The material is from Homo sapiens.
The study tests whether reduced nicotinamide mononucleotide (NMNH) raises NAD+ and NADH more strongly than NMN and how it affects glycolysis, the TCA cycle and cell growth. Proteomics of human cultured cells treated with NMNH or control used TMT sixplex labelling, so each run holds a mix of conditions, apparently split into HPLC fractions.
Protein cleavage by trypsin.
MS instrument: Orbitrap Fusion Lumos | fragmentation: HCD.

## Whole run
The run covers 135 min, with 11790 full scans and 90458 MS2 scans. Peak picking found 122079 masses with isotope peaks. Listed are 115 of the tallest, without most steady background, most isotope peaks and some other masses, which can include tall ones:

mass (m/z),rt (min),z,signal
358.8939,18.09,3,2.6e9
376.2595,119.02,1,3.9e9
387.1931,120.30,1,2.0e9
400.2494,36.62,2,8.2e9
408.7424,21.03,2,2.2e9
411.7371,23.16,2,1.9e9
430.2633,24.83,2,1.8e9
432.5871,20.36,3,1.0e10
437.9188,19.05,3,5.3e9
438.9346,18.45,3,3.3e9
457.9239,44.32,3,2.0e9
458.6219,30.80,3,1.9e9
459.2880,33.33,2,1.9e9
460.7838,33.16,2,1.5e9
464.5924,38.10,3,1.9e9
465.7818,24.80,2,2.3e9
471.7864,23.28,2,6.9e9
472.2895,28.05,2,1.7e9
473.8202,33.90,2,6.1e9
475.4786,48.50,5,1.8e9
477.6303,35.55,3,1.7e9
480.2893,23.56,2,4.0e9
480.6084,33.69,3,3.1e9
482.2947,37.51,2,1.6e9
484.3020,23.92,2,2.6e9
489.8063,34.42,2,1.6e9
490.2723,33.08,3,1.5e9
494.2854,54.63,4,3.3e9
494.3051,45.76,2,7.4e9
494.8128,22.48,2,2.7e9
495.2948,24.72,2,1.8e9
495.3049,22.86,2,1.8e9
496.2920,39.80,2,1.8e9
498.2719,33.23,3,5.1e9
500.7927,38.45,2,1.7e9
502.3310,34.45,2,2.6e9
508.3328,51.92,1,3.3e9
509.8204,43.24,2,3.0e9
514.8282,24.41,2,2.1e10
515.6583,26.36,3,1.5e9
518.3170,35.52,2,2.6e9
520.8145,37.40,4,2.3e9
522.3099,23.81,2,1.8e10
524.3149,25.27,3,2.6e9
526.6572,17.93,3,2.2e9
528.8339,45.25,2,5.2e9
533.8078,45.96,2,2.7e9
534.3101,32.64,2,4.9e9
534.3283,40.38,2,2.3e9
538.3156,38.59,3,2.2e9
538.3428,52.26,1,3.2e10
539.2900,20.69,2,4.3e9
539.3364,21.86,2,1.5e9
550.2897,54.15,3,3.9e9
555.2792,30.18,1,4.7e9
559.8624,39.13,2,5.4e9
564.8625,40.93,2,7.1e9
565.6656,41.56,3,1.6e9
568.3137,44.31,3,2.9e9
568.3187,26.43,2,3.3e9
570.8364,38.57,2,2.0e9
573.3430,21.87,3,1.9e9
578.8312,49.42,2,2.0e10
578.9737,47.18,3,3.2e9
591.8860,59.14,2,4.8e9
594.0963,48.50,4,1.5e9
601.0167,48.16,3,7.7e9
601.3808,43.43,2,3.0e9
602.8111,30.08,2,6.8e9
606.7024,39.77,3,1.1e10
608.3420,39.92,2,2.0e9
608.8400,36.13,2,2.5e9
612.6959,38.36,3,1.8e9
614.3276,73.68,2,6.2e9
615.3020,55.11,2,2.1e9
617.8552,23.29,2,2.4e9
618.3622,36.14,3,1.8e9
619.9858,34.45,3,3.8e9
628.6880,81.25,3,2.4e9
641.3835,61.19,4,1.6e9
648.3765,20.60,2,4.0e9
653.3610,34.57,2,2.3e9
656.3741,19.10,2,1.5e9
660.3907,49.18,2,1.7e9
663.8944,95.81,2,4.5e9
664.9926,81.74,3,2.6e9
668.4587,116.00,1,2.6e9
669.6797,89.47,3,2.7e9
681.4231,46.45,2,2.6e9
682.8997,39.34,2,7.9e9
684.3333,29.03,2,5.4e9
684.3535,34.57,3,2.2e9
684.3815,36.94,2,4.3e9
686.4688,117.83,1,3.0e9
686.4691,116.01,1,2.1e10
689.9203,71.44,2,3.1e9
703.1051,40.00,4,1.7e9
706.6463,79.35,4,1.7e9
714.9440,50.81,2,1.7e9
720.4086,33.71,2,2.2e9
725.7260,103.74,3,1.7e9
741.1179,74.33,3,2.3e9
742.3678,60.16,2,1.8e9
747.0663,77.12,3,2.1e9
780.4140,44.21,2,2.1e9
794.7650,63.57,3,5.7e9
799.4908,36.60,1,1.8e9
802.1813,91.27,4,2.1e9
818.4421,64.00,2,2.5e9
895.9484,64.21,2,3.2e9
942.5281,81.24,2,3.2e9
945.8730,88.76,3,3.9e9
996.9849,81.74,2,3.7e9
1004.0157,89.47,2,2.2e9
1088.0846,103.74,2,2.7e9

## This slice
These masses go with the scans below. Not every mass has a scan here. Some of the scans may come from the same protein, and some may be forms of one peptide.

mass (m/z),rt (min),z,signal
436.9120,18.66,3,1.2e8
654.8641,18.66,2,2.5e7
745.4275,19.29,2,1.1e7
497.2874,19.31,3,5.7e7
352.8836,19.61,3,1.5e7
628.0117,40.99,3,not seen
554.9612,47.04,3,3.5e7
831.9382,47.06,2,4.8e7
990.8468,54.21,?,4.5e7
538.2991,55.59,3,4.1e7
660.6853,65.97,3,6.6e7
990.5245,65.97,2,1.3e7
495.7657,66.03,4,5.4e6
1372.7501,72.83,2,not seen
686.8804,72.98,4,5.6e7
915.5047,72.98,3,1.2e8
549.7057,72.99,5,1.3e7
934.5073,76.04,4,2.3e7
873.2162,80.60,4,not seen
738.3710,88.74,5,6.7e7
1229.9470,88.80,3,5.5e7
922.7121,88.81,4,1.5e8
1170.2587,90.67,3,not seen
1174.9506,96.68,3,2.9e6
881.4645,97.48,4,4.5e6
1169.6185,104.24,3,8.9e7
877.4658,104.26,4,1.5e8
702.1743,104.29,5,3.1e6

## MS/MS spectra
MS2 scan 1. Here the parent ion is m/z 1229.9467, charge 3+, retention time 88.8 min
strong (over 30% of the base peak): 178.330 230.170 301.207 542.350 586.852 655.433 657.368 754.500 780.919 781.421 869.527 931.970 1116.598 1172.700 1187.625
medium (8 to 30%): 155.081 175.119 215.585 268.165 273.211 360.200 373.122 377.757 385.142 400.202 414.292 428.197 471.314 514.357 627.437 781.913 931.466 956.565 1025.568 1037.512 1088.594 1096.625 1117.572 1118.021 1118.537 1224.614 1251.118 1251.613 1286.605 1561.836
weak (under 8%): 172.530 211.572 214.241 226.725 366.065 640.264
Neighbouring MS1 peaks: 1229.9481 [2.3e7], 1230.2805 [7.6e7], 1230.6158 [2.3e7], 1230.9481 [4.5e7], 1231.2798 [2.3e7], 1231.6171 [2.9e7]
Interpreted peaks: PG internal = 155.081 | y1 = 175.119 | intact tag = 230.170 | PGL internal = 268.165 | a1 = 273.211 | b1 = 301.207 | y3 = 360.200 | b2 = 414.292 | PGLC[Carbamidomethyl] internal = 428.197 | b3 = 471.314 | a4 = 514.357 | b4 = 542.350 | y9++ = 586.852 | a5 = 627.437 | b5 = 655.433 | y6 = 657.368 | b6 = 754.500 | y12++ = 780.919 | y12++ 13C = 781.421 | b7 = 869.527 | y14++ = 931.466 | y14++ 13C = 931.970 | b8 = 956.565 | y16++ = 1037.512 | a9 = 1088.594 | b9 = 1116.598 | y9 = 1172.700 | b10 = 1187.625 | y20++ = 1251.118 | y20++ 13C = 1251.613
Suggested sequence: [TMT6plex]-ALGALVDSC[Carbamidomethyl]APGLC[Carbamidomethyl]PDWDSWDASK[TMT6plex]PVTNAR [99%]

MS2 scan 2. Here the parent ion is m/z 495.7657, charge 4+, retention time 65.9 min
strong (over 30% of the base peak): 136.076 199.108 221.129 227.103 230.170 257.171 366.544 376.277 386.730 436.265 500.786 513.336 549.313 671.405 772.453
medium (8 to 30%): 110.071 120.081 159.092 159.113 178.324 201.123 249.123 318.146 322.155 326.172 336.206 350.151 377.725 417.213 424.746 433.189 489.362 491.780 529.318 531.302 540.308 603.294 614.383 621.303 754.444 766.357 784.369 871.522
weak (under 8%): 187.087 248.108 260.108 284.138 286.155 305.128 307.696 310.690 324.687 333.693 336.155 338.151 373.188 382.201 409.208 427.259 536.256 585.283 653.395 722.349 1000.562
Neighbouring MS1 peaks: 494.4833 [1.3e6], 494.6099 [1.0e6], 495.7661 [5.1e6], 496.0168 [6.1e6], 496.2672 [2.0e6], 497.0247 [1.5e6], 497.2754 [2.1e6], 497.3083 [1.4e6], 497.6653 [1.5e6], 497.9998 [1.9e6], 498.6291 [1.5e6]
Interpreted peaks: imm. H = 110.071 | imm. F = 120.081 | imm. Y = 136.076 | imm. W = 159.092 | PE-CO internal = 199.108 | VT internal = 201.123 | a2 = 221.129 | PE internal = 227.103 | intact tag = 230.170 | b2 = 249.123 | y2++ = 257.171 | VW internal = 286.155 | y3++ = 307.696 | b3-H2O = 318.146 | WY-CO internal = 322.155 | VPE internal = 326.172 | b3 = 336.155 | y4++ = 336.206 | WY internal = 350.151 | y8+++ = 366.544 | SVW internal = 373.188 | y1 = 376.277 | y5-H2O++ = 377.725 | y5++ = 386.730 | b4-H2O = 417.213 | y6-H2O++ = 427.259 | y6++ = 436.265 | y7-H2O++ = 491.780 | y7++ = 500.786 | y2 = 513.336 | y8-H2O++ = 540.308 | y8++ = 549.313 | b5-H2O = 603.294 | y3 = 614.383 | b5 = 621.303 | y4-H2O = 653.395 | y4 = 671.405 | y5-H2O = 754.444 | b6-H2O = 766.357 | y5 = 772.453 | b6 = 784.369 | y6 = 871.522 | y7 = 1000.562
Suggested sequence: TFSVWYVPEVTGTHK[TMT6plex] [99%]

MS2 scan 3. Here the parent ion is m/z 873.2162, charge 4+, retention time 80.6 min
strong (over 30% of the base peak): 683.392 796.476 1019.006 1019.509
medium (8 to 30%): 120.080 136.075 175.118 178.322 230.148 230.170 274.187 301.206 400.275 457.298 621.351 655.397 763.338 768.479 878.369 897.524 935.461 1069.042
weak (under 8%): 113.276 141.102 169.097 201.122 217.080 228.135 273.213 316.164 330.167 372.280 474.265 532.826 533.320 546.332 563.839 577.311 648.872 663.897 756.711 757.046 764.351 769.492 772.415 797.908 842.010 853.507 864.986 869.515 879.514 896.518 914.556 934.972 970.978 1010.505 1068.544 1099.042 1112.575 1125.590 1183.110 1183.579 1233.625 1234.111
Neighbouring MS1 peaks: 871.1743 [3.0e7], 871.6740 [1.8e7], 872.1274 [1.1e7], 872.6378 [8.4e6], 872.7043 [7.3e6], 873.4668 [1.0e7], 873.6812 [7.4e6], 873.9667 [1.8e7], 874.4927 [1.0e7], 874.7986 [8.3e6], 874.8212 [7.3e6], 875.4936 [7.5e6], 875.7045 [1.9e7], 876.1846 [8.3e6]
Interpreted peaks: imm. F = 120.080 | y1 = 175.118 | b3 = 228.135 | intact tag = 230.170 | y2 = 274.187 | PAF internal = 316.164 | TDL internal = 330.167 | y4 = 474.265 | b9++ = 563.839 | b10++ = 621.351 | y6 = 763.338 | y7 = 878.369 | y13++ = 934.972 | y15-NH3++ = 1010.505 | y15++ = 1019.006 | y15++ 13C = 1019.509 | y16++ = 1068.544 | y16++ 13C = 1069.042
Suggested sequence: AVGPEITK[TMT6plex]TDLVPAFQNLMK[TMT6plex]DC[Carbamidomethyl]EAEVR [90%]

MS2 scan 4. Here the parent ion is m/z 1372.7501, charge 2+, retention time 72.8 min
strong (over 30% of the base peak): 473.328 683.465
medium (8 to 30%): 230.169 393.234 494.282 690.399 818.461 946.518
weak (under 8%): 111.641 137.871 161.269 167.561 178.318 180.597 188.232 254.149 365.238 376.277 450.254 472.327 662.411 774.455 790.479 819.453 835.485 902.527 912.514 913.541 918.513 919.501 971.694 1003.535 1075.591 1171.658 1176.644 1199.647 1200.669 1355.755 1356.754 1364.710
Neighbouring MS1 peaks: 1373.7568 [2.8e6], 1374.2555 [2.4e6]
Interpreted peaks: intact tag = 230.169 | GPV internal = 254.149 | a1 = 365.238 | y1 = 376.277 | b1 = 393.234 | y2 = 473.328 | b2 = 494.282 | a4 = 662.411 | y4 = 683.465 | b4 = 690.399 | b5 = 818.461 | b6 = 946.518 | b7 = 1003.535 | y8 = 1075.591 | y9 = 1176.644 | b9 = 1199.647 | b11 = 1355.755 | b11 13C = 1356.754
Suggested sequence: [TMT6plex]-YTPVQQGPVGVNVTYGGDPIPK[TMT6plex] [99%]

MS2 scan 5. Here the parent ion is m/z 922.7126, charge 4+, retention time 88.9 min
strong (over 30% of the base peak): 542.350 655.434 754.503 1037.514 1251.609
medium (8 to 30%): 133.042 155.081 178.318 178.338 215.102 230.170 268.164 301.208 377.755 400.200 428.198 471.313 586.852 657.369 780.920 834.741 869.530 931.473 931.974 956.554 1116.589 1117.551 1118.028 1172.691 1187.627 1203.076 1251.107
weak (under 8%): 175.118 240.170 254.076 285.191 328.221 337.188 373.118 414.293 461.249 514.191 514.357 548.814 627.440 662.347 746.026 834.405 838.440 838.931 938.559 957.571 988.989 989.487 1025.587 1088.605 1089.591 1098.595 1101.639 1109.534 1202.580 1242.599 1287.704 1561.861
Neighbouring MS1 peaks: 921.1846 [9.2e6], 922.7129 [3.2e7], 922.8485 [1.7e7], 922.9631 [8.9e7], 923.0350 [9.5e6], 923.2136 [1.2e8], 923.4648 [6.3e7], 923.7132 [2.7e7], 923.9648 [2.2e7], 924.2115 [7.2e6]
The same neutral mass as scan 1, in a different charge state and at about the same time. Recurring here: that scan's y1, y6, y9, y9++, y12++, y14++, y16++ and y20++.
Interpreted peaks: imm. C(cam) = 133.042 | PG internal = 155.081 | y1 = 175.118 | VD internal = 215.102 | intact tag = 230.170 | PGL internal = 268.164 | b1 = 301.208 | C[Carbamidomethyl]PD internal = 373.118 | b2 = 414.293 | PGLC[Carbamidomethyl] internal = 428.198 | y4 = 461.249 | b3 = 471.313 | PDWD internal = 514.191 | a4 = 514.357 | b4 = 542.350 | y9++ = 586.852 | a5 = 627.440 | b5 = 655.434 | y6 = 657.369 | b6 = 754.503 | y12++ = 780.920 | y20+++ = 834.405 | y20+++ 13C = 834.741 | y13++ = 838.440 | b7 = 869.530 | y14++ = 931.473 | y14++ 13C = 931.974 | b8-H2O = 938.559 | b8 = 956.554 | y15++ = 988.989 | y15++ 13C = 989.487 | y16++ = 1037.514 | b9-H2O = 1098.595 | b9 = 1116.589 | y9 = 1172.691 | b10 = 1187.627 | y19++ = 1202.580 | y19++ 13C = 1203.076 | y20-NH3++ = 1242.599 | y20++ = 1251.107 | y20++ 13C = 1251.609
Suggested sequence: [TMT6plex]-ALGALVDSC[Carbamidomethyl]APGLC[Carbamidomethyl]PDWDSWDASK[TMT6plex]PVTNAR [99%]

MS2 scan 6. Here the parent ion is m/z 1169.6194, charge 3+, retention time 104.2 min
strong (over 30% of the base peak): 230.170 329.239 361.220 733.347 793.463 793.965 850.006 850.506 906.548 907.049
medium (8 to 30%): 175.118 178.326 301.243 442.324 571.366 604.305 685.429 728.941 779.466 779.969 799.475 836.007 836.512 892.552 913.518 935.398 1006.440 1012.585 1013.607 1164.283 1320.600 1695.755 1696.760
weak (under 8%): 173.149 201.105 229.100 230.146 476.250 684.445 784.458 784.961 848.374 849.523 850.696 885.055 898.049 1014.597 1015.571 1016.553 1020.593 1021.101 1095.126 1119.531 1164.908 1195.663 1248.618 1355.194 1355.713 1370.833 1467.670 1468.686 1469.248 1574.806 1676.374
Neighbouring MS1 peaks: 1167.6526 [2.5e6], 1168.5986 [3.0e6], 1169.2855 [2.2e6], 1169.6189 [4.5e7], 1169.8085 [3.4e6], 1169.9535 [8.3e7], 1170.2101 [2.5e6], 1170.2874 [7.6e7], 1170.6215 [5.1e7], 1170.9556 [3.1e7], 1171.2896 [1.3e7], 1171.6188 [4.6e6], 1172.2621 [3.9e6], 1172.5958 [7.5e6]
Interpreted peaks: y1 = 175.118 | PM-CO internal = 201.105 | PM internal = 229.100 | intact tag = 230.170 | a1 = 301.243 | b1 = 329.239 | y3 = 361.220 | b2 = 442.324 | y4 = 476.250 | b3 = 571.366 | y5 = 604.305 | b4 = 684.445 | b8++ = 685.429 | b9++ = 728.941 | y6 = 733.347 | b10-H2O++ = 784.458 | b10-H2O++ 13C = 784.961 | b10++ = 793.463 | b10++ 13C = 793.965 | b5 = 799.475 | y7 = 848.374 | b11++ = 850.006 | b11++ 13C = 850.506 | b12++ = 906.548 | b12++ 13C = 907.049 | b6 = 913.518 | y8 = 935.398 | y9 = 1006.440 | b7 = 1012.585 | b14++ = 1020.593 | b14++ 13C = 1021.101 | y10 = 1119.531 | y12 = 1320.600 | y13 = 1467.670 | y13 13C = 1468.686 | y15 = 1695.755 | y15 13C = 1696.760
Suggested sequence: [TMT6plex]-VLELDNVK[TMT6plex]SEIIPMFSNLASDEQDSVR [99%]

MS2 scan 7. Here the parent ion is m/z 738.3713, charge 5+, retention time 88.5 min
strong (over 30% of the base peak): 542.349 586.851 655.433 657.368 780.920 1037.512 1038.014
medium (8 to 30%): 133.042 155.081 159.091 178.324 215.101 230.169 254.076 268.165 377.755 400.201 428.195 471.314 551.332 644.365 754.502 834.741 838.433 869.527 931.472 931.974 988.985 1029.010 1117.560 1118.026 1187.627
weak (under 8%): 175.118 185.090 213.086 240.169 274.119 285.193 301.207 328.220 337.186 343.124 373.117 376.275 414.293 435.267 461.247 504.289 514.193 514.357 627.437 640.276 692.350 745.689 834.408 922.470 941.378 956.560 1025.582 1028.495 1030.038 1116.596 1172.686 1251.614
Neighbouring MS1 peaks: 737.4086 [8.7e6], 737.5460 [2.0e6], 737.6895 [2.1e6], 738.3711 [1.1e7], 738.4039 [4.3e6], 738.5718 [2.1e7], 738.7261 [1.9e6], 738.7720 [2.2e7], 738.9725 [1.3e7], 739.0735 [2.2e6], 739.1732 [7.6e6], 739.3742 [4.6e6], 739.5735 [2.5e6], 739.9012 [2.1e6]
The same neutral mass as scan 5, at another charge and at about the same time. Shared peaks include scan 5's y9, y9++, y12++, y13++, y14++, y15++, y16++ and y20+++.
Interpreted peaks: imm. C(cam) = 133.042 | PG internal = 155.081 | imm. W = 159.091 | y1 = 175.118 | PD-CO internal = 185.090 | PD internal = 213.086 | VD internal = 215.101 | intact tag = 230.169 | PGL internal = 268.165 | SW internal = 274.119 | b1 = 301.207 | C[Carbamidomethyl]PD internal = 373.117 | b2 = 414.293 | PGLC[Carbamidomethyl] internal = 428.195 | y4 = 461.247 | b3 = 471.314 | PDWD internal = 514.193 | a4 = 514.357 | b4 = 542.349 | y8++ = 551.332 | y9++ = 586.851 | a5 = 627.437 | PGLC[Carbamidomethyl]PD internal = 640.276 | y10++ = 644.365 | b5 = 655.433 | y6 = 657.368 | b6 = 754.502 | y12++ = 780.920 | y20+++ = 834.408 | y13++ = 838.433 | b7 = 869.527 | y14-H2O++ = 922.470 | y14++ = 931.472 | y14++ 13C = 931.974 | b8 = 956.560 | y15++ = 988.985 | y16++ = 1037.512 | y16++ 13C = 1038.014 | b9 = 1116.596 | y9 = 1172.686 | b10 = 1187.627
Suggested sequence: [TMT6plex]-ALGALVDSC[Carbamidomethyl]APGLC[Carbamidomethyl]PDWDSWDASK[TMT6plex]PVTNAR [99%]

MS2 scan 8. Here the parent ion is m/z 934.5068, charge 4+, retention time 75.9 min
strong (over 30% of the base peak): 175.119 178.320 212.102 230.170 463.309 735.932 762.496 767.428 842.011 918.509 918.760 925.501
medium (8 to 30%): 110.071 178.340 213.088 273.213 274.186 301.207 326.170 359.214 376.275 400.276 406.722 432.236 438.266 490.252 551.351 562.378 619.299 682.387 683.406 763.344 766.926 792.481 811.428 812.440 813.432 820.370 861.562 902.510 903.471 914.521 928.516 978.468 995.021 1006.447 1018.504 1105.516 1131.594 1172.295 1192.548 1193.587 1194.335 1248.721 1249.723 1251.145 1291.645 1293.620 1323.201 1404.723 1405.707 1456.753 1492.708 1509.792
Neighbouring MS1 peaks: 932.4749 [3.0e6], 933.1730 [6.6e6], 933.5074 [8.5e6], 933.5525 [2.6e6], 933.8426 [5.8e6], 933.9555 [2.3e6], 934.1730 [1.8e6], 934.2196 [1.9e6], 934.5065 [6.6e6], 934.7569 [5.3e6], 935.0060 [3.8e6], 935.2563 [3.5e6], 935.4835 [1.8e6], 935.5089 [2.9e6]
Compared with scan 3, this peptide measures about 245.16 Da heavier. Recurring here: scan 3's y1, y2 and y6.
Interpreted peaks: y1 = 175.119 | intact tag = 230.170 | a1 = 273.213 | y2 = 274.186 | b1 = 301.207 | b2 = 400.276 | b5 = 683.406 | b10++ = 735.932 | y6 = 763.344 | b11++ = 792.481 | b12++ = 842.011 | p-CH4SO++++ = 918.509 | p-CH4SO++++ 13C = 918.760 | y14++ = 978.468 | y15-NH3++ = 1018.504
Suggested sequence: [TMT6plex]-AVGPEITK[TMT6plex]TDLVPAFQNLM[Oxidation]K[TMT6plex]DC[Carbamidomethyl]EAEVR [90%]

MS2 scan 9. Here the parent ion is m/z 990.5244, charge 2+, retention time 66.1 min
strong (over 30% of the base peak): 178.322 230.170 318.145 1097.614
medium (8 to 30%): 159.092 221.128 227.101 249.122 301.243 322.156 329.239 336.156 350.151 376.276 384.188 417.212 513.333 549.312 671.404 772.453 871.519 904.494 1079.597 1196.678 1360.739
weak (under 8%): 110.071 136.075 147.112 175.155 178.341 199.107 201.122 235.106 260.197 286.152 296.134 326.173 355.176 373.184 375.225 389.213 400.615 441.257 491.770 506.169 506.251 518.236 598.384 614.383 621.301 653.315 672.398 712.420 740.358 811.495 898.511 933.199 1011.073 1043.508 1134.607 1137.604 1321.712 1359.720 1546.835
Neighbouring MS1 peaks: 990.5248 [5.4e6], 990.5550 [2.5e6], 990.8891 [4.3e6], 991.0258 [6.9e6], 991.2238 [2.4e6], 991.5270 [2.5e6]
The same neutral mass as scan 2, in a different charge state and at about the same time. The peaks in common include that scan's b5, y1, y2, y3, y4, y5, y6 and y8++.
Interpreted peaks: imm. H = 110.071 | imm. Y = 136.075 | imm. W = 159.092 | PE-CO internal = 199.107 | VT internal = 201.122 | a2 = 221.128 | PE internal = 227.101 | intact tag = 230.170 | FS internal = 235.106 | b2 = 249.122 | VW internal = 286.152 | GTH internal = 296.134 | b3-H2O = 318.145 | WY-CO internal = 322.156 | VPE internal = 326.173 | b3 = 336.156 | WY internal = 350.151 | SVW-H2O internal = 355.176 | SVW internal = 373.184 | y1 = 376.276 | b4-H2O = 417.212 | y2 = 513.333 | y8++ = 549.312 | y3 = 614.383 | b5 = 621.301 | y4 = 671.404 | y5 = 772.453 | y6 = 871.519 | y8-H2O = 1079.597 | y8 = 1097.614 | y9 = 1196.678
Suggested sequence: TFSVWYVPEVTGTHK[TMT6plex] [99%]

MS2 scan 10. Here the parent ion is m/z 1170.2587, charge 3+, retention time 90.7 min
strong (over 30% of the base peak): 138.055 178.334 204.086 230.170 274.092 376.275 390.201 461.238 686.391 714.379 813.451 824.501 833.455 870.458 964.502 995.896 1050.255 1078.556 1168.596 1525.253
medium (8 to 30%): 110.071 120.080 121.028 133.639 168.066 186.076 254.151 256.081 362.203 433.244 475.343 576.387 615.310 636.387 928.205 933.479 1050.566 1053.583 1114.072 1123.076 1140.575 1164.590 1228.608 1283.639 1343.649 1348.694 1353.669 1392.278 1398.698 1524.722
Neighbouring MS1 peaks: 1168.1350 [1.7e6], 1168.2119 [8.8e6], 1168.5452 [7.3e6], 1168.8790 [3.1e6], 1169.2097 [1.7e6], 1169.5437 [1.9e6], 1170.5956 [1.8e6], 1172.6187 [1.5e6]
Interpreted peaks: imm. F = 120.080 | intact tag = 230.170 | PGV internal = 254.151 | a1 = 362.203 | y1 = 376.275 | b1 = 390.201 | a2 = 433.244 | b2 = 461.238 | y2 = 475.343 | y3 = 576.387 | b4 = 615.310 | b5 = 714.379 | b6 = 813.451 | y5 = 824.501 | y12++ = 833.455 | b7 = 870.458 | y14++ = 964.502 | y7 = 1053.583 | y16++ = 1078.556 | p-NH3+++ = 1164.590 | y8 = 1168.596 | b21++ = 1228.608 | y9 = 1283.639 | b12 = 1353.669
Suggested sequence: [TMT6plex]-C[Carbamidomethyl]APGVVGPAEADIDFDIIRN[Deamidated]DNDTFTVK[TMT6plex] [95%]

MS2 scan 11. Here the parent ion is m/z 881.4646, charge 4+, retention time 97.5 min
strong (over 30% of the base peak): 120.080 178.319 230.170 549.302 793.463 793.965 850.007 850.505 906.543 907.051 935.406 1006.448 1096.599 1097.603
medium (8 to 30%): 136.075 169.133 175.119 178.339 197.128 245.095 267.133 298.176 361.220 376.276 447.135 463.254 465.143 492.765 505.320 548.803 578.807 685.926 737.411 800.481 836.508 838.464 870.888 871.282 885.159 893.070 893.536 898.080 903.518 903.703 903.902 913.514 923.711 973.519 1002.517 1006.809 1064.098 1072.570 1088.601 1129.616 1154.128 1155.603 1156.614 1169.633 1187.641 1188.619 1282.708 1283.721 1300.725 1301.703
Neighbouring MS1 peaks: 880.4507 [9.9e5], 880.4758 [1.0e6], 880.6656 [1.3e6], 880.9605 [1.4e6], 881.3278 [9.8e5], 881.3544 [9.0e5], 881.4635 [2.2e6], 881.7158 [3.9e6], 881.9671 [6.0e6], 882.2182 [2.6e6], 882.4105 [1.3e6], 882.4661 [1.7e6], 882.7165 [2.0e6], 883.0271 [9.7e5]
Relative to scan 6, this peptide measures about 15.99 Da heavier. Recurring here: that scan's b6, b10++, b11++, b12++, y1, y3, y8 and y9.
Interpreted peaks: imm. F = 120.080 | y1 = 175.119 | intact tag = 230.170 | y3 = 361.220 | b10++ = 793.463 | b10++ 13C = 793.965 | b11++ = 850.007 | b11++ 13C = 850.505 | b12++ = 906.543 | b12++ 13C = 907.051 | b6 = 913.514 | y8 = 935.406 | y9 = 1006.448
Suggested sequence: [TMT6plex]-VLELDNVK[TMT6plex]SEIIPM[Oxidation]FSNLASDEQDSVR [90%]

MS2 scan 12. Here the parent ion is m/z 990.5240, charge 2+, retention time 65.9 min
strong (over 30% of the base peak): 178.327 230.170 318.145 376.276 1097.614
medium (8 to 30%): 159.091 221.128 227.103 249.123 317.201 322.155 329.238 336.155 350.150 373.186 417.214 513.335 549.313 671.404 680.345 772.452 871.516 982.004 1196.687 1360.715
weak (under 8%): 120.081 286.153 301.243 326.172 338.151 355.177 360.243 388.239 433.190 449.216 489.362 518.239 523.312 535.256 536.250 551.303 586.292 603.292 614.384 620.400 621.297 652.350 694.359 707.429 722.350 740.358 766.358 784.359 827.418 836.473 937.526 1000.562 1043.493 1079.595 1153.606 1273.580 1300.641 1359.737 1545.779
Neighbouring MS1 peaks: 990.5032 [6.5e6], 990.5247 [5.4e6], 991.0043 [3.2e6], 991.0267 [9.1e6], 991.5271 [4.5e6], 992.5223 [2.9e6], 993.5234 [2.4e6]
The same neutral mass as scan 2, at another charge and at about the same time. The peaks in common include that scan's y1, y2, y3, y4, y5, y6, y7 and y8++.
Interpreted peaks: imm. F = 120.081 | imm. W = 159.091 | a2 = 221.128 | PE internal = 227.103 | intact tag = 230.170 | b2 = 249.123 | VW internal = 286.153 | b3-H2O = 318.145 | WY-CO internal = 322.155 | VPE internal = 326.172 | b3 = 336.155 | WY internal = 350.150 | SVW-H2O internal = 355.177 | SVW internal = 373.186 | y1 = 376.276 | b4-H2O = 417.214 | VWY internal = 449.216 | y2 = 513.335 | SVWY internal = 536.250 | y8++ = 549.313 | b5-H2O = 603.292 | y3 = 614.384 | b5 = 621.297 | y4 = 671.404 | b6-H2O = 766.358 | y5 = 772.452 | b6 = 784.359 | y6 = 871.516 | p-NH3++ = 982.004 | y7 = 1000.562 | y8-H2O = 1079.595 | y8 = 1097.614 | y9 = 1196.687 | y10 = 1359.737
Suggested sequence: TFSVWYVPEVTGTHK[TMT6plex] [99%]

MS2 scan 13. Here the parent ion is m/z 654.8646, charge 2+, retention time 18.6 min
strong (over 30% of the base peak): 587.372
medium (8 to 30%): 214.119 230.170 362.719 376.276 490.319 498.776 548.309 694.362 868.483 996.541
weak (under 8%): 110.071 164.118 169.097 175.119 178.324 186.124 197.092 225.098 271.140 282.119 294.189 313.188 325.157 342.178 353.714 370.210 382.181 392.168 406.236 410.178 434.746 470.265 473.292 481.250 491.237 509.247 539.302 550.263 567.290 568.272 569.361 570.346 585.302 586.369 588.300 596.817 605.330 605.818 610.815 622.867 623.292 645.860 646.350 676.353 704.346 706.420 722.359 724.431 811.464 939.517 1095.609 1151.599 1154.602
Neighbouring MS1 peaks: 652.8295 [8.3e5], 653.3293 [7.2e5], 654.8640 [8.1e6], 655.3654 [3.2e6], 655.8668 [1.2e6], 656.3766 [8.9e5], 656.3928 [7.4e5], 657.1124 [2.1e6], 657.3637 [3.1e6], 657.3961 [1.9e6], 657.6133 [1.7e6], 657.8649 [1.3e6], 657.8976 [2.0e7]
Interpreted peaks: imm. H = 110.071 | a2 = 186.124 | b2-NH3 = 197.092 | b2 = 214.119 | SH internal = 225.098 | intact tag = 230.170 | NVG internal = 271.140 | GSH internal = 282.119 | b3 = 313.188 | NVGA internal = 342.178 | b4 = 370.210 | y1 = 376.276 | y5++ = 406.236 | y6++ = 434.746 | y7++ = 470.265 | y2-NH3 = 473.292 | y2 = 490.319 | y8++ = 498.776 | y9-H2O++ = 539.302 | y9++ = 548.309 | b7-H2O = 567.290 | b7-NH3 = 568.272 | y3-H2O = 569.361 | y3-NH3 = 570.346 | b7 = 585.302 | y3 = 587.372 | y10-NH3++ = 596.817 | y10++ = 605.330 | p-H2O++ = 645.860 | p-NH3++ = 646.350 | a8 = 694.362 | b8-H2O = 704.346 | y4-H2O = 706.420 | b8 = 722.359 | y4 = 724.431 | y5 = 811.464 | y6 = 868.483 | y7 = 939.517 | y8 = 996.541 | y9 = 1095.609
Suggested sequence: VNVGAGSHPNK[TMT6plex] [99%]

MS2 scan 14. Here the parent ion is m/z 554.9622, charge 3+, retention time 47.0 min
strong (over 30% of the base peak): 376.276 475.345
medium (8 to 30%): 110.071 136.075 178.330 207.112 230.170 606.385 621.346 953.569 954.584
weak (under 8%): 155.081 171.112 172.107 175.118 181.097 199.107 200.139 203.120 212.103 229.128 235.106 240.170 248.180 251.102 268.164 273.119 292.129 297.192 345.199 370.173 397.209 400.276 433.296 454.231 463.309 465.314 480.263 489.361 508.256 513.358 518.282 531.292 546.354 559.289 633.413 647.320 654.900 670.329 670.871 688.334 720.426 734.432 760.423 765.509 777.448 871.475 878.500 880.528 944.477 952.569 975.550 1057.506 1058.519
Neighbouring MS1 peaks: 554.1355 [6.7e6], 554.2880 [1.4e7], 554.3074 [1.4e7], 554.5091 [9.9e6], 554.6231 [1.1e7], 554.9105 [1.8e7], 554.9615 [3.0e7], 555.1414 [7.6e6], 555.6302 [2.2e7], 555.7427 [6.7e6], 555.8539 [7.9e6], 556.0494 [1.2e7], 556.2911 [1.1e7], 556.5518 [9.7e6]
Interpreted peaks: imm. Y = 136.075 | GP internal = 155.081 | GI internal = 171.112 | PT-H2O internal = 181.097 | PT internal = 199.107 | a2 = 207.112 | GPG internal = 212.103 | intact tag = 230.170 | b2 = 235.106 | PGI internal = 268.164 | TGN internal = 273.119 | b3 = 292.129 | PTGN internal = 370.173 | y1 = 376.276 | PGIE internal = 397.209 | y2 = 475.345 | a6 = 531.292 | b6 = 559.289 | y3 = 606.385 | b7-H2O = 670.329 | b7 = 688.334 | y4 = 720.426 | y5-NH3 = 760.423 | y5 = 777.448 | y6 = 878.500 | y7 = 975.550 | b11 = 1057.506
Suggested sequence: AYGPGIEPTGNMVK[TMT6plex] [99%]

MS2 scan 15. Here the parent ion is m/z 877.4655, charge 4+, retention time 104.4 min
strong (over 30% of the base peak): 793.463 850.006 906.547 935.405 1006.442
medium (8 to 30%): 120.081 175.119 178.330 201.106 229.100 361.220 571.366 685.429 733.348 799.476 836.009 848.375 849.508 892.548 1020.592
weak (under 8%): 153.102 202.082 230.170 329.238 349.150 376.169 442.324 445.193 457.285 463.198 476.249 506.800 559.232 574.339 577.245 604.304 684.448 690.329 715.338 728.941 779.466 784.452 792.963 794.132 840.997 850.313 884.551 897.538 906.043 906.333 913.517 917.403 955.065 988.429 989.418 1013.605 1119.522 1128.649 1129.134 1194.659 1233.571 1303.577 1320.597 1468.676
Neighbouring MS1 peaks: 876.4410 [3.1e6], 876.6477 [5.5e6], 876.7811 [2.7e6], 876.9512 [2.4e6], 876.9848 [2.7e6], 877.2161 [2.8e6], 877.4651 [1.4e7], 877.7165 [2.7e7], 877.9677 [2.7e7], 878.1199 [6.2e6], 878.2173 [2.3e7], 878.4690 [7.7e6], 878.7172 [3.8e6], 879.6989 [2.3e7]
Same neutral mass as scan 6, at another charge and at about the same time. Recurring here: that scan's y4, y5, y6, y7, y8, y9, y10 and y12.
Interpreted peaks: imm. F = 120.081 | y1 = 175.119 | PM-CO internal = 201.106 | SN internal = 202.082 | PM internal = 229.100 | intact tag = 230.170 | b1 = 329.238 | FSN internal = 349.150 | y3 = 361.220 | PMF internal = 376.169 | b2 = 442.324 | PMFS internal = 463.198 | y4 = 476.249 | b3 = 571.366 | K[TMT6plex]SE internal = 574.339 | PMFSN internal = 577.245 | y5 = 604.304 | b4 = 684.448 | b8++ = 685.429 | PMFSNL internal = 690.329 | y6-H2O = 715.338 | b9++ = 728.941 | y6 = 733.348 | b10-H2O++ = 784.452 | b10++ = 793.463 | b5 = 799.476 | b11-H2O++ = 840.997 | y7 = 848.375 | b11++ = 850.006 | b12-H2O++ = 897.538 | b12++ = 906.547 | b6 = 913.517 | y8-H2O = 917.403 | y8 = 935.405 | b13++ = 955.065 | y9-H2O = 988.429 | y9-NH3 = 989.418 | y9 = 1006.442 | b14++ = 1020.592 | y10 = 1119.522 | b16-NH3++ = 1129.134 | b17++ = 1194.659 | y11 = 1233.571 | y12-NH3 = 1303.577 | y12 = 1320.597
Suggested sequence: [TMT6plex]-VLELDNVK[TMT6plex]SEIIPMFSNLASDEQDSVR [99%]

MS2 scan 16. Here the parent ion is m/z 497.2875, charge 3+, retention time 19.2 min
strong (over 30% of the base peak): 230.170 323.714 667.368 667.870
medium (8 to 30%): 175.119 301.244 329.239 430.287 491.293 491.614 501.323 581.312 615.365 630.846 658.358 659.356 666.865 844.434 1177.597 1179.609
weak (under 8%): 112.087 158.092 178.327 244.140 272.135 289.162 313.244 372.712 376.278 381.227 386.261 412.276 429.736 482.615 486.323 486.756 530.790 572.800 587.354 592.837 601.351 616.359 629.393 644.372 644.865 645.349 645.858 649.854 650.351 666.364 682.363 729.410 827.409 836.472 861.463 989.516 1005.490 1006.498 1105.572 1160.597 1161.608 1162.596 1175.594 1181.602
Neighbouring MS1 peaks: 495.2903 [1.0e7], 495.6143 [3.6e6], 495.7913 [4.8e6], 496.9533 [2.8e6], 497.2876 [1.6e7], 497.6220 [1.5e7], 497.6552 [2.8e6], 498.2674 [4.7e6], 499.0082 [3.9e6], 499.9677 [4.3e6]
Interpreted peaks: imm. R-NH3 = 112.087 | y1-NH3 = 158.092 | y1 = 175.119 | intact tag = 230.170 | y2-NH3 = 272.135 | y2 = 289.162 | a1 = 301.244 | y3++ = 323.714 | b1 = 329.239 | y4-NH3++ = 372.712 | y4++ = 381.227 | b2-H2O = 412.276 | y5-NH3++ = 429.736 | b2 = 430.287 | y6-NH3++ = 486.756 | p-NH3+++ = 491.614 | b3 = 501.323 | y7++ = 530.790 | y8-NH3++ = 572.800 | y8++ = 581.312 | b7-NH3++ = 592.837 | b7++ = 601.351 | b4 = 615.365 | y3-NH3 = 629.393 | b8-NH3++ = 649.854 | b8-NH3++ 13C = 650.351 | b5 = 729.410 | b6-NH3 = 827.409 | b6 = 844.434 | y8 = 1161.608
Suggested sequence: [TMT6plex]-VTANNDK[TMT6plex]NR [99%]

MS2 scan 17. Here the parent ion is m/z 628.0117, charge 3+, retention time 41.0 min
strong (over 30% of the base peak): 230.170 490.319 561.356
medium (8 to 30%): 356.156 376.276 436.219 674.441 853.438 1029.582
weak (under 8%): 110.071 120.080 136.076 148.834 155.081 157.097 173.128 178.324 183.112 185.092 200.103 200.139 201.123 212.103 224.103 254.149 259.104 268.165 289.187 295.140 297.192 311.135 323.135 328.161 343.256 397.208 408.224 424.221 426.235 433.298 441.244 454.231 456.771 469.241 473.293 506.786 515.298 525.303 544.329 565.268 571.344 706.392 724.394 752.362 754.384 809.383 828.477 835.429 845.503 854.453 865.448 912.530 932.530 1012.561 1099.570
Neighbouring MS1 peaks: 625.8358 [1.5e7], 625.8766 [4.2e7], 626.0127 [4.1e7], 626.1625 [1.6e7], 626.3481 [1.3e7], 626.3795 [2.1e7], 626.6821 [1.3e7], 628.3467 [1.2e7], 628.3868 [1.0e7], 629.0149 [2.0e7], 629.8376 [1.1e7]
Interpreted peaks: GP internal = 155.081 | PS-CO internal = 157.097 | a2 = 173.128 | b2-H2O = 183.112 | PS internal = 185.092 | AQ internal = 200.103 | b2 = 201.123 | GPG internal = 212.103 | intact tag = 230.170 | b3-H2O = 254.149 | SGN internal = 259.104 | PGL internal = 268.165 | PSGN internal = 356.156 | y1 = 376.276 | PGLE internal = 397.208 | PSGNI internal = 469.241 | y2-NH3 = 473.293 | y2 = 490.319 | y8-NH3++ = 506.786 | y8++ = 515.298 | y3-NH3 = 544.329 | y3 = 561.356 | y4 = 674.441 | b8-H2O = 706.392 | b8 = 724.394 | y6-NH3 = 828.477 | b9-H2O = 835.429 | y6 = 845.503 | b9 = 853.438 | y7 = 932.530 | y8-NH3 = 1012.561 | y8 = 1029.582
Suggested sequence: VTAQGPGLEPSGNIANK[TMT6plex] [99%]

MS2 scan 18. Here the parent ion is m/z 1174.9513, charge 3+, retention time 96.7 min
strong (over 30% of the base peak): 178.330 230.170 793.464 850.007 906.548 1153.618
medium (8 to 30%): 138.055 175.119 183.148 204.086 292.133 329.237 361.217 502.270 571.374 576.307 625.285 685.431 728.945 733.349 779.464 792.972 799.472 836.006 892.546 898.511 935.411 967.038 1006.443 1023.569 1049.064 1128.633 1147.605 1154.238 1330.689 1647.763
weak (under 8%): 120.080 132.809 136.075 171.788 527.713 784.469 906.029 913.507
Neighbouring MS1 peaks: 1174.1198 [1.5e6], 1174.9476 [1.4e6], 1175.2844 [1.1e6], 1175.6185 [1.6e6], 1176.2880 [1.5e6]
Same neutral mass as scan 11, at another charge. Recurring here: that scan's b6, b10++, b11++, b12++, y1, y3, y8 and y9.
Interpreted peaks: imm. F = 120.080 | y1 = 175.119 | intact tag = 230.170 | b1 = 329.237 | y3 = 361.217 | b3 = 571.374 | b8++ = 685.431 | b9++ = 728.945 | y6 = 733.349 | b10-H2O++ = 784.469 | b10++ = 793.464 | b5 = 799.472 | b11++ = 850.007 | b12++ = 906.548 | b6 = 913.507 | y8 = 935.411 | y9 = 1006.443 | p-CH4SO+++ = 1153.618 | y15-CH4SO = 1647.763
Suggested sequence: [TMT6plex]-VLELDNVK[TMT6plex]SEIIPM[Oxidation]FSNLASDEQDSVR [99%]

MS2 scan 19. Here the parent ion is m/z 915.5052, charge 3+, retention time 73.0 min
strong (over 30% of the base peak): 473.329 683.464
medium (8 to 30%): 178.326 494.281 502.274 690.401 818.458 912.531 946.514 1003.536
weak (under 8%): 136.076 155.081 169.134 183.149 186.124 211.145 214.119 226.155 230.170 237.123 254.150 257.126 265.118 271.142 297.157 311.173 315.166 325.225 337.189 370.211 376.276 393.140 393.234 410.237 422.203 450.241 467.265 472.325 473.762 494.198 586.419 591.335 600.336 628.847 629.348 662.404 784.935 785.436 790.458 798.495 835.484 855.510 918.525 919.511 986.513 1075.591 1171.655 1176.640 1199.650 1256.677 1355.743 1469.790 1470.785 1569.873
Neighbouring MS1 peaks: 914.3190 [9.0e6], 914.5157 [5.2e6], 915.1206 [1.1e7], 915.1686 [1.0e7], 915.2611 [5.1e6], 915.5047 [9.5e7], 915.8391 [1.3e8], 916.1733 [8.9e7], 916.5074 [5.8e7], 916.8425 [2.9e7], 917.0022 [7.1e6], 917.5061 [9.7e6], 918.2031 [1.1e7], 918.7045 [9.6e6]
The same neutral mass as scan 4, at another charge and at about the same time. The peaks in common include that scan's b7, b9, b11, y1, y2, y4, y8 and y9.
Interpreted peaks: imm. Y = 136.076 | GP internal = 155.081 | PI-CO internal = 183.149 | VN-CO internal = 186.124 | PI internal = 211.145 | VN internal = 214.119 | intact tag = 230.170 | TY-CO internal = 237.123 | GPV internal = 254.150 | QQ internal = 257.126 | TY internal = 265.118 | GVN internal = 271.142 | NVT-H2O internal = 297.157 | GPVG internal = 311.173 | NVT internal = 315.166 | y1 = 376.276 | YGGD internal = 393.140 | b1 = 393.234 | y2 = 473.329 | b2 = 494.281 | y3 = 586.419 | b3 = 591.335 | y10-H2O++ = 629.348 | a4 = 662.404 | y4 = 683.464 | b4 = 690.401 | a5 = 790.458 | y5 = 798.495 | b5 = 818.458 | y6 = 855.510 | y7 = 912.531 | a6 = 918.525 | b6 = 946.514 | b7-NH3 = 986.513 | b7 = 1003.536 | y8 = 1075.591 | y9 = 1176.640 | b9 = 1199.650 | b10 = 1256.677 | b11 = 1355.743 | b12 = 1469.790 | b12 13C = 1470.785
Suggested sequence: [TMT6plex]-YTPVQQGPVGVNVTYGGDPIPK[TMT6plex] [99%]

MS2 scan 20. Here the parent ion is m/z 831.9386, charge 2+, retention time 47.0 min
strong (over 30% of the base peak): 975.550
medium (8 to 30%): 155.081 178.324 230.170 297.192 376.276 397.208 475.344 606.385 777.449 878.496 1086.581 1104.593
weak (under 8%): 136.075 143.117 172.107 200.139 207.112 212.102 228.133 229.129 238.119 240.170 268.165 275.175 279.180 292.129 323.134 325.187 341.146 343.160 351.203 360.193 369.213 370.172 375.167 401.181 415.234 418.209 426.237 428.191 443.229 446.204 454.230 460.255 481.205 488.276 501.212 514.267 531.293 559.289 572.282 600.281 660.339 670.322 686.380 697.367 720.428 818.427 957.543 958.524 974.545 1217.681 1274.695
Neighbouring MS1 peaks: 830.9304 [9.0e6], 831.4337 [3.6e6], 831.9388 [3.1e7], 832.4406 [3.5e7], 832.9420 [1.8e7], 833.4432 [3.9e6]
The same neutral mass as scan 14, at another charge and at about the same time. The peaks in common include that scan's b6, y1, y2, y3, y4, y5, y6 and y7.
Interpreted peaks: imm. Y = 136.075 | GP internal = 155.081 | a2 = 207.112 | GPG internal = 212.102 | intact tag = 230.170 | PGI internal = 268.165 | b3 = 292.129 | GPGI internal = 325.187 | PTGN internal = 370.172 | YGPG internal = 375.167 | y1 = 376.276 | PGIE internal = 397.208 | a5 = 418.209 | b5-H2O = 428.191 | b5 = 446.204 | y2 = 475.344 | y7++ = 488.276 | PTGNM internal = 501.212 | a6 = 531.293 | b6 = 559.289 | PTGNMV internal = 600.281 | y3 = 606.385 | b7-H2O = 670.322 | y11++ = 686.380 | y4 = 720.428 | y5 = 777.449 | y6 = 878.496 | y7-H2O = 957.543 | y7-NH3 = 958.524 | y7 = 975.550 | y8-H2O = 1086.581 | y8 = 1104.593 | y9 = 1217.681 | y10 = 1274.695
Suggested sequence: AYGPGIEPTGNMVK[TMT6plex] [99%]

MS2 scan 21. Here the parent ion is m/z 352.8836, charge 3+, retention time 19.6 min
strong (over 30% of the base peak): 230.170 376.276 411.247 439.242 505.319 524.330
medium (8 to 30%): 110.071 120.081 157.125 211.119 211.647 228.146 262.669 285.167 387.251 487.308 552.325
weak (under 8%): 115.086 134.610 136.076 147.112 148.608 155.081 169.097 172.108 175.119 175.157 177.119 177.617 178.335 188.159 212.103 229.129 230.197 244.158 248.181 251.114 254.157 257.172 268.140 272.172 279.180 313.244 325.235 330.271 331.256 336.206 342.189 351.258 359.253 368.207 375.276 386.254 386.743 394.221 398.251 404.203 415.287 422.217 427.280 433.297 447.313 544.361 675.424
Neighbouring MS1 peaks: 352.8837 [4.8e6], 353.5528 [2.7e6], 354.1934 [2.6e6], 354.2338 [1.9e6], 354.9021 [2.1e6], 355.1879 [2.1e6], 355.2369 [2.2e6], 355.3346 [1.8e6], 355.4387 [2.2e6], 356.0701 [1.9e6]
Interpreted peaks: GP internal = 155.081 | b2-NH3 = 211.119 | GPG internal = 212.103 | b2 = 228.146 | intact tag = 230.170 | y2-H2O++ = 244.158 | a3 = 257.172 | b3-NH3 = 268.140 | b3 = 285.167 | y1-NH3 = 359.253 | RGPG internal = 368.207 | y1 = 376.276 | y5++ = 386.743 | a5 = 411.247 | b5-NH3 = 422.217 | b5 = 439.242 | y2-H2O = 487.308 | y2 = 505.319 | a6 = 524.330 | b6 = 552.325 | y4 = 675.424
Suggested sequence: ARGPGLEK[TMT6plex] [99%]

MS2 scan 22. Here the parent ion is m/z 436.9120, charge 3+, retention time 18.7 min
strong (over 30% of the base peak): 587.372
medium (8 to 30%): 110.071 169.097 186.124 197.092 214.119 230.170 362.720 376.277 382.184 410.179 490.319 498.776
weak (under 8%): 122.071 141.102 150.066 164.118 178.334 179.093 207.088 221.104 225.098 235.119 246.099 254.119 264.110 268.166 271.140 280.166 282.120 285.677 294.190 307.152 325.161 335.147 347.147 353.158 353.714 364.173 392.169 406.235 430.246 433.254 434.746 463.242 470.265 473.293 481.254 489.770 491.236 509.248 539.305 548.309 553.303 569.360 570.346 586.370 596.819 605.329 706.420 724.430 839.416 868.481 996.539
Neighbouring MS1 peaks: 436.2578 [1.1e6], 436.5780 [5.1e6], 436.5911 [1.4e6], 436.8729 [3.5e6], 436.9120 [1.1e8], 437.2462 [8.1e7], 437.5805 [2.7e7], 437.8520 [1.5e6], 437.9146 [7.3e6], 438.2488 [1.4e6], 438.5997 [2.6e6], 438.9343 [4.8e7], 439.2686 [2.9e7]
Same neutral mass as scan 13, in a different charge state and at about the same time. Shared peaks include that scan's y5++, y6, y6++, y7++, y8, y8++, y9++ and y10++.
Interpreted peaks: imm. H = 110.071 | a2 = 186.124 | b2-NH3 = 197.092 | SH-H2O internal = 207.088 | b2 = 214.119 | SH internal = 225.098 | intact tag = 230.170 | HP internal = 235.119 | GSH-H2O internal = 264.110 | NVG internal = 271.140 | GSH internal = 282.120 | y3-NH3++ = 285.677 | y3++ = 294.190 | AGSH internal = 353.158 | y4++ = 362.720 | y1 = 376.277 | y5++ = 406.235 | y6++ = 434.746 | y7++ = 470.265 | y2-NH3 = 473.293 | y8-H2O++ = 489.770 | y2 = 490.319 | y8++ = 498.776 | y9-H2O++ = 539.305 | y9++ = 548.309 | y3-H2O = 569.360 | y3-NH3 = 570.346 | y3 = 587.372 | y10-NH3++ = 596.819 | y10++ = 605.329 | y4-H2O = 706.420 | y4 = 724.430 | y6 = 868.481 | y8 = 996.539
Suggested sequence: VNVGAGSHPNK[TMT6plex] [99%]

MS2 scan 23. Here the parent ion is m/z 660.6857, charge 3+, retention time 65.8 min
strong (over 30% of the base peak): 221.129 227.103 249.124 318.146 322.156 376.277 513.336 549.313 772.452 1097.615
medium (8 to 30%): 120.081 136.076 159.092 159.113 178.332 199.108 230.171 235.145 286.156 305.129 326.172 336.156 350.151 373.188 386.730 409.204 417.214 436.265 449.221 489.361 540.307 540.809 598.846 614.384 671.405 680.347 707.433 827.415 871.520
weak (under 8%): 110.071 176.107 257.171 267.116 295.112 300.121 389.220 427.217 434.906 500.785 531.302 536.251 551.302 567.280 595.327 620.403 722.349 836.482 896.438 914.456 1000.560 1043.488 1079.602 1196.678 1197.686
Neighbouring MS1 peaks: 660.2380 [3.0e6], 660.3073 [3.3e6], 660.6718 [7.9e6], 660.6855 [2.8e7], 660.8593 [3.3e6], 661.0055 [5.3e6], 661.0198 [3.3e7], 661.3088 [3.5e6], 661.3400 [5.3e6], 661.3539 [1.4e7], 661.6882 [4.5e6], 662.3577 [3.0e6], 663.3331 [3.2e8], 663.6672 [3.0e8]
The same neutral mass as scan 9, in a different charge state and at about the same time. Recurring here: scan 9's y2, y3, y4, y5, y6, y8, y8++ and y9.
Interpreted peaks: imm. H = 110.071 | imm. F = 120.081 | imm. Y = 136.076 | imm. W = 159.092 | PE-CO internal = 199.108 | a2 = 221.129 | PE internal = 227.103 | intact tag = 230.171 | b2 = 249.124 | y2++ = 257.171 | VW internal = 286.156 | b3-H2O = 318.146 | WY-CO internal = 322.156 | VPE internal = 326.172 | b3 = 336.156 | WY internal = 350.151 | SVW internal = 373.188 | y1 = 376.277 | y5++ = 386.730 | b4-H2O = 417.214 | PEVT internal = 427.217 | y6++ = 436.265 | VWY internal = 449.221 | y7++ = 500.785 | y2 = 513.336 | SVWY internal = 536.251 | y8-H2O++ = 540.307 | y8-H2O++ 13C = 540.809 | y8++ = 549.313 | y9++ = 598.846 | y3 = 614.384 | y4 = 671.405 | y5 = 772.452 | y6 = 871.520 | y7 = 1000.560 | y8-H2O = 1079.602 | y8 = 1097.615 | y9 = 1196.678 | y9 13C = 1197.686
Suggested sequence: TFSVWYVPEVTGTHK[TMT6plex] [99%]

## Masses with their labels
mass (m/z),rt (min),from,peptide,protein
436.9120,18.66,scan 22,VNVGAGSHPNK[TMT6plex],FLNA
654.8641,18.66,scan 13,VNVGAGSHPNK[TMT6plex],FLNA
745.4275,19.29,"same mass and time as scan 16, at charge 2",[TMT6plex]-VTANNDK[TMT6plex]NR,FLNA
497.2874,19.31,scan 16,[TMT6plex]-VTANNDK[TMT6plex]NR,FLNA
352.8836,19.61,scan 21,ARGPGLEK[TMT6plex],FLNA
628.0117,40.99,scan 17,VTAQGPGLEPSGNIANK[TMT6plex],FLNA
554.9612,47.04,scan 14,AYGPGIEPTGNMVK[TMT6plex],FLNA
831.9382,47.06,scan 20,AYGPGIEPTGNMVK[TMT6plex],FLNA
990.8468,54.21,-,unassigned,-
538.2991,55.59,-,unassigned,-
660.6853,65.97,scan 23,TFSVWYVPEVTGTHK[TMT6plex],FLNA
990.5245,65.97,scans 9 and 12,TFSVWYVPEVTGTHK[TMT6plex],FLNA
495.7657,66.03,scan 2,TFSVWYVPEVTGTHK[TMT6plex],FLNA
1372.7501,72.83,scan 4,[TMT6plex]-YTPVQQGPVGVNVTYGGDPIPK[TMT6plex],FLNA
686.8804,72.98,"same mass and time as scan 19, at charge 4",[TMT6plex]-YTPVQQGPVGVNVTYGGDPIPK[TMT6plex],FLNA
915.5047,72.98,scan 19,[TMT6plex]-YTPVQQGPVGVNVTYGGDPIPK[TMT6plex],FLNA
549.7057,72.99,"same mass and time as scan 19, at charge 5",[TMT6plex]-YTPVQQGPVGVNVTYGGDPIPK[TMT6plex],FLNA
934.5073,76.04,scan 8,[TMT6plex]-AVGPEITK[TMT6plex]TDLVPAFQNLM[Oxidation]K[TMT6plex]DC[Carbamidomethyl]EAEVR,PPP2R1A
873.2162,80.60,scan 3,AVGPEITK[TMT6plex]TDLVPAFQNLMK[TMT6plex]DC[Carbamidomethyl]EAEVR,PPP2R1A
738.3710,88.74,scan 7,[TMT6plex]-ALGALVDSC[Carbamidomethyl]APGLC[Carbamidomethyl]PDWDSWDASK[TMT6plex]PVTNAR,FLNA
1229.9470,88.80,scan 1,[TMT6plex]-ALGALVDSC[Carbamidomethyl]APGLC[Carbamidomethyl]PDWDSWDASK[TMT6plex]PVTNAR,FLNA
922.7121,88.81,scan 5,[TMT6plex]-ALGALVDSC[Carbamidomethyl]APGLC[Carbamidomethyl]PDWDSWDASK[TMT6plex]PVTNAR,FLNA
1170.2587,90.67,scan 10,[TMT6plex]-C[Carbamidomethyl]APGVVGPAEADIDFDIIRN[Deamidated]DNDTFTVK[TMT6plex],FLNA
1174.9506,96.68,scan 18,[TMT6plex]-VLELDNVK[TMT6plex]SEIIPM[Oxidation]FSNLASDEQDSVR,PPP2R1A
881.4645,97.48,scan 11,[TMT6plex]-VLELDNVK[TMT6plex]SEIIPM[Oxidation]FSNLASDEQDSVR,PPP2R1A
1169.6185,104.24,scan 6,[TMT6plex]-VLELDNVK[TMT6plex]SEIIPMFSNLASDEQDSVR,PPP2R1A
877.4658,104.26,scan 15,[TMT6plex]-VLELDNVK[TMT6plex]SEIIPMFSNLASDEQDSVR,PPP2R1A
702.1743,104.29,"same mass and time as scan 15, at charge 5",[TMT6plex]-VLELDNVK[TMT6plex]SEIIPMFSNLASDEQDSVR,PPP2R1A

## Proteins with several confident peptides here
- Scans 1, 2, 4, 5, 7, 9, 10, 12, 13, 14, 16, 17, 19, 20, 21, 22 and 23: 9 peptides of Filamin-A (FLNA, P21333). These scans cover residues 197-226, 286-299, 332-355, 384-400, 677-684, 761-771, 810-837 and 937-958 of its 2647 residues.
- Scans 3, 6, 8, 11, 15 and 18: 2 peptides of Serine/threonine-protein phosphatase 2A 65 kDa regulatory subunit A alpha isoform (PPP2R1A, P30153). These scans cover residues 195-221 and 273-299 of its 589 residues.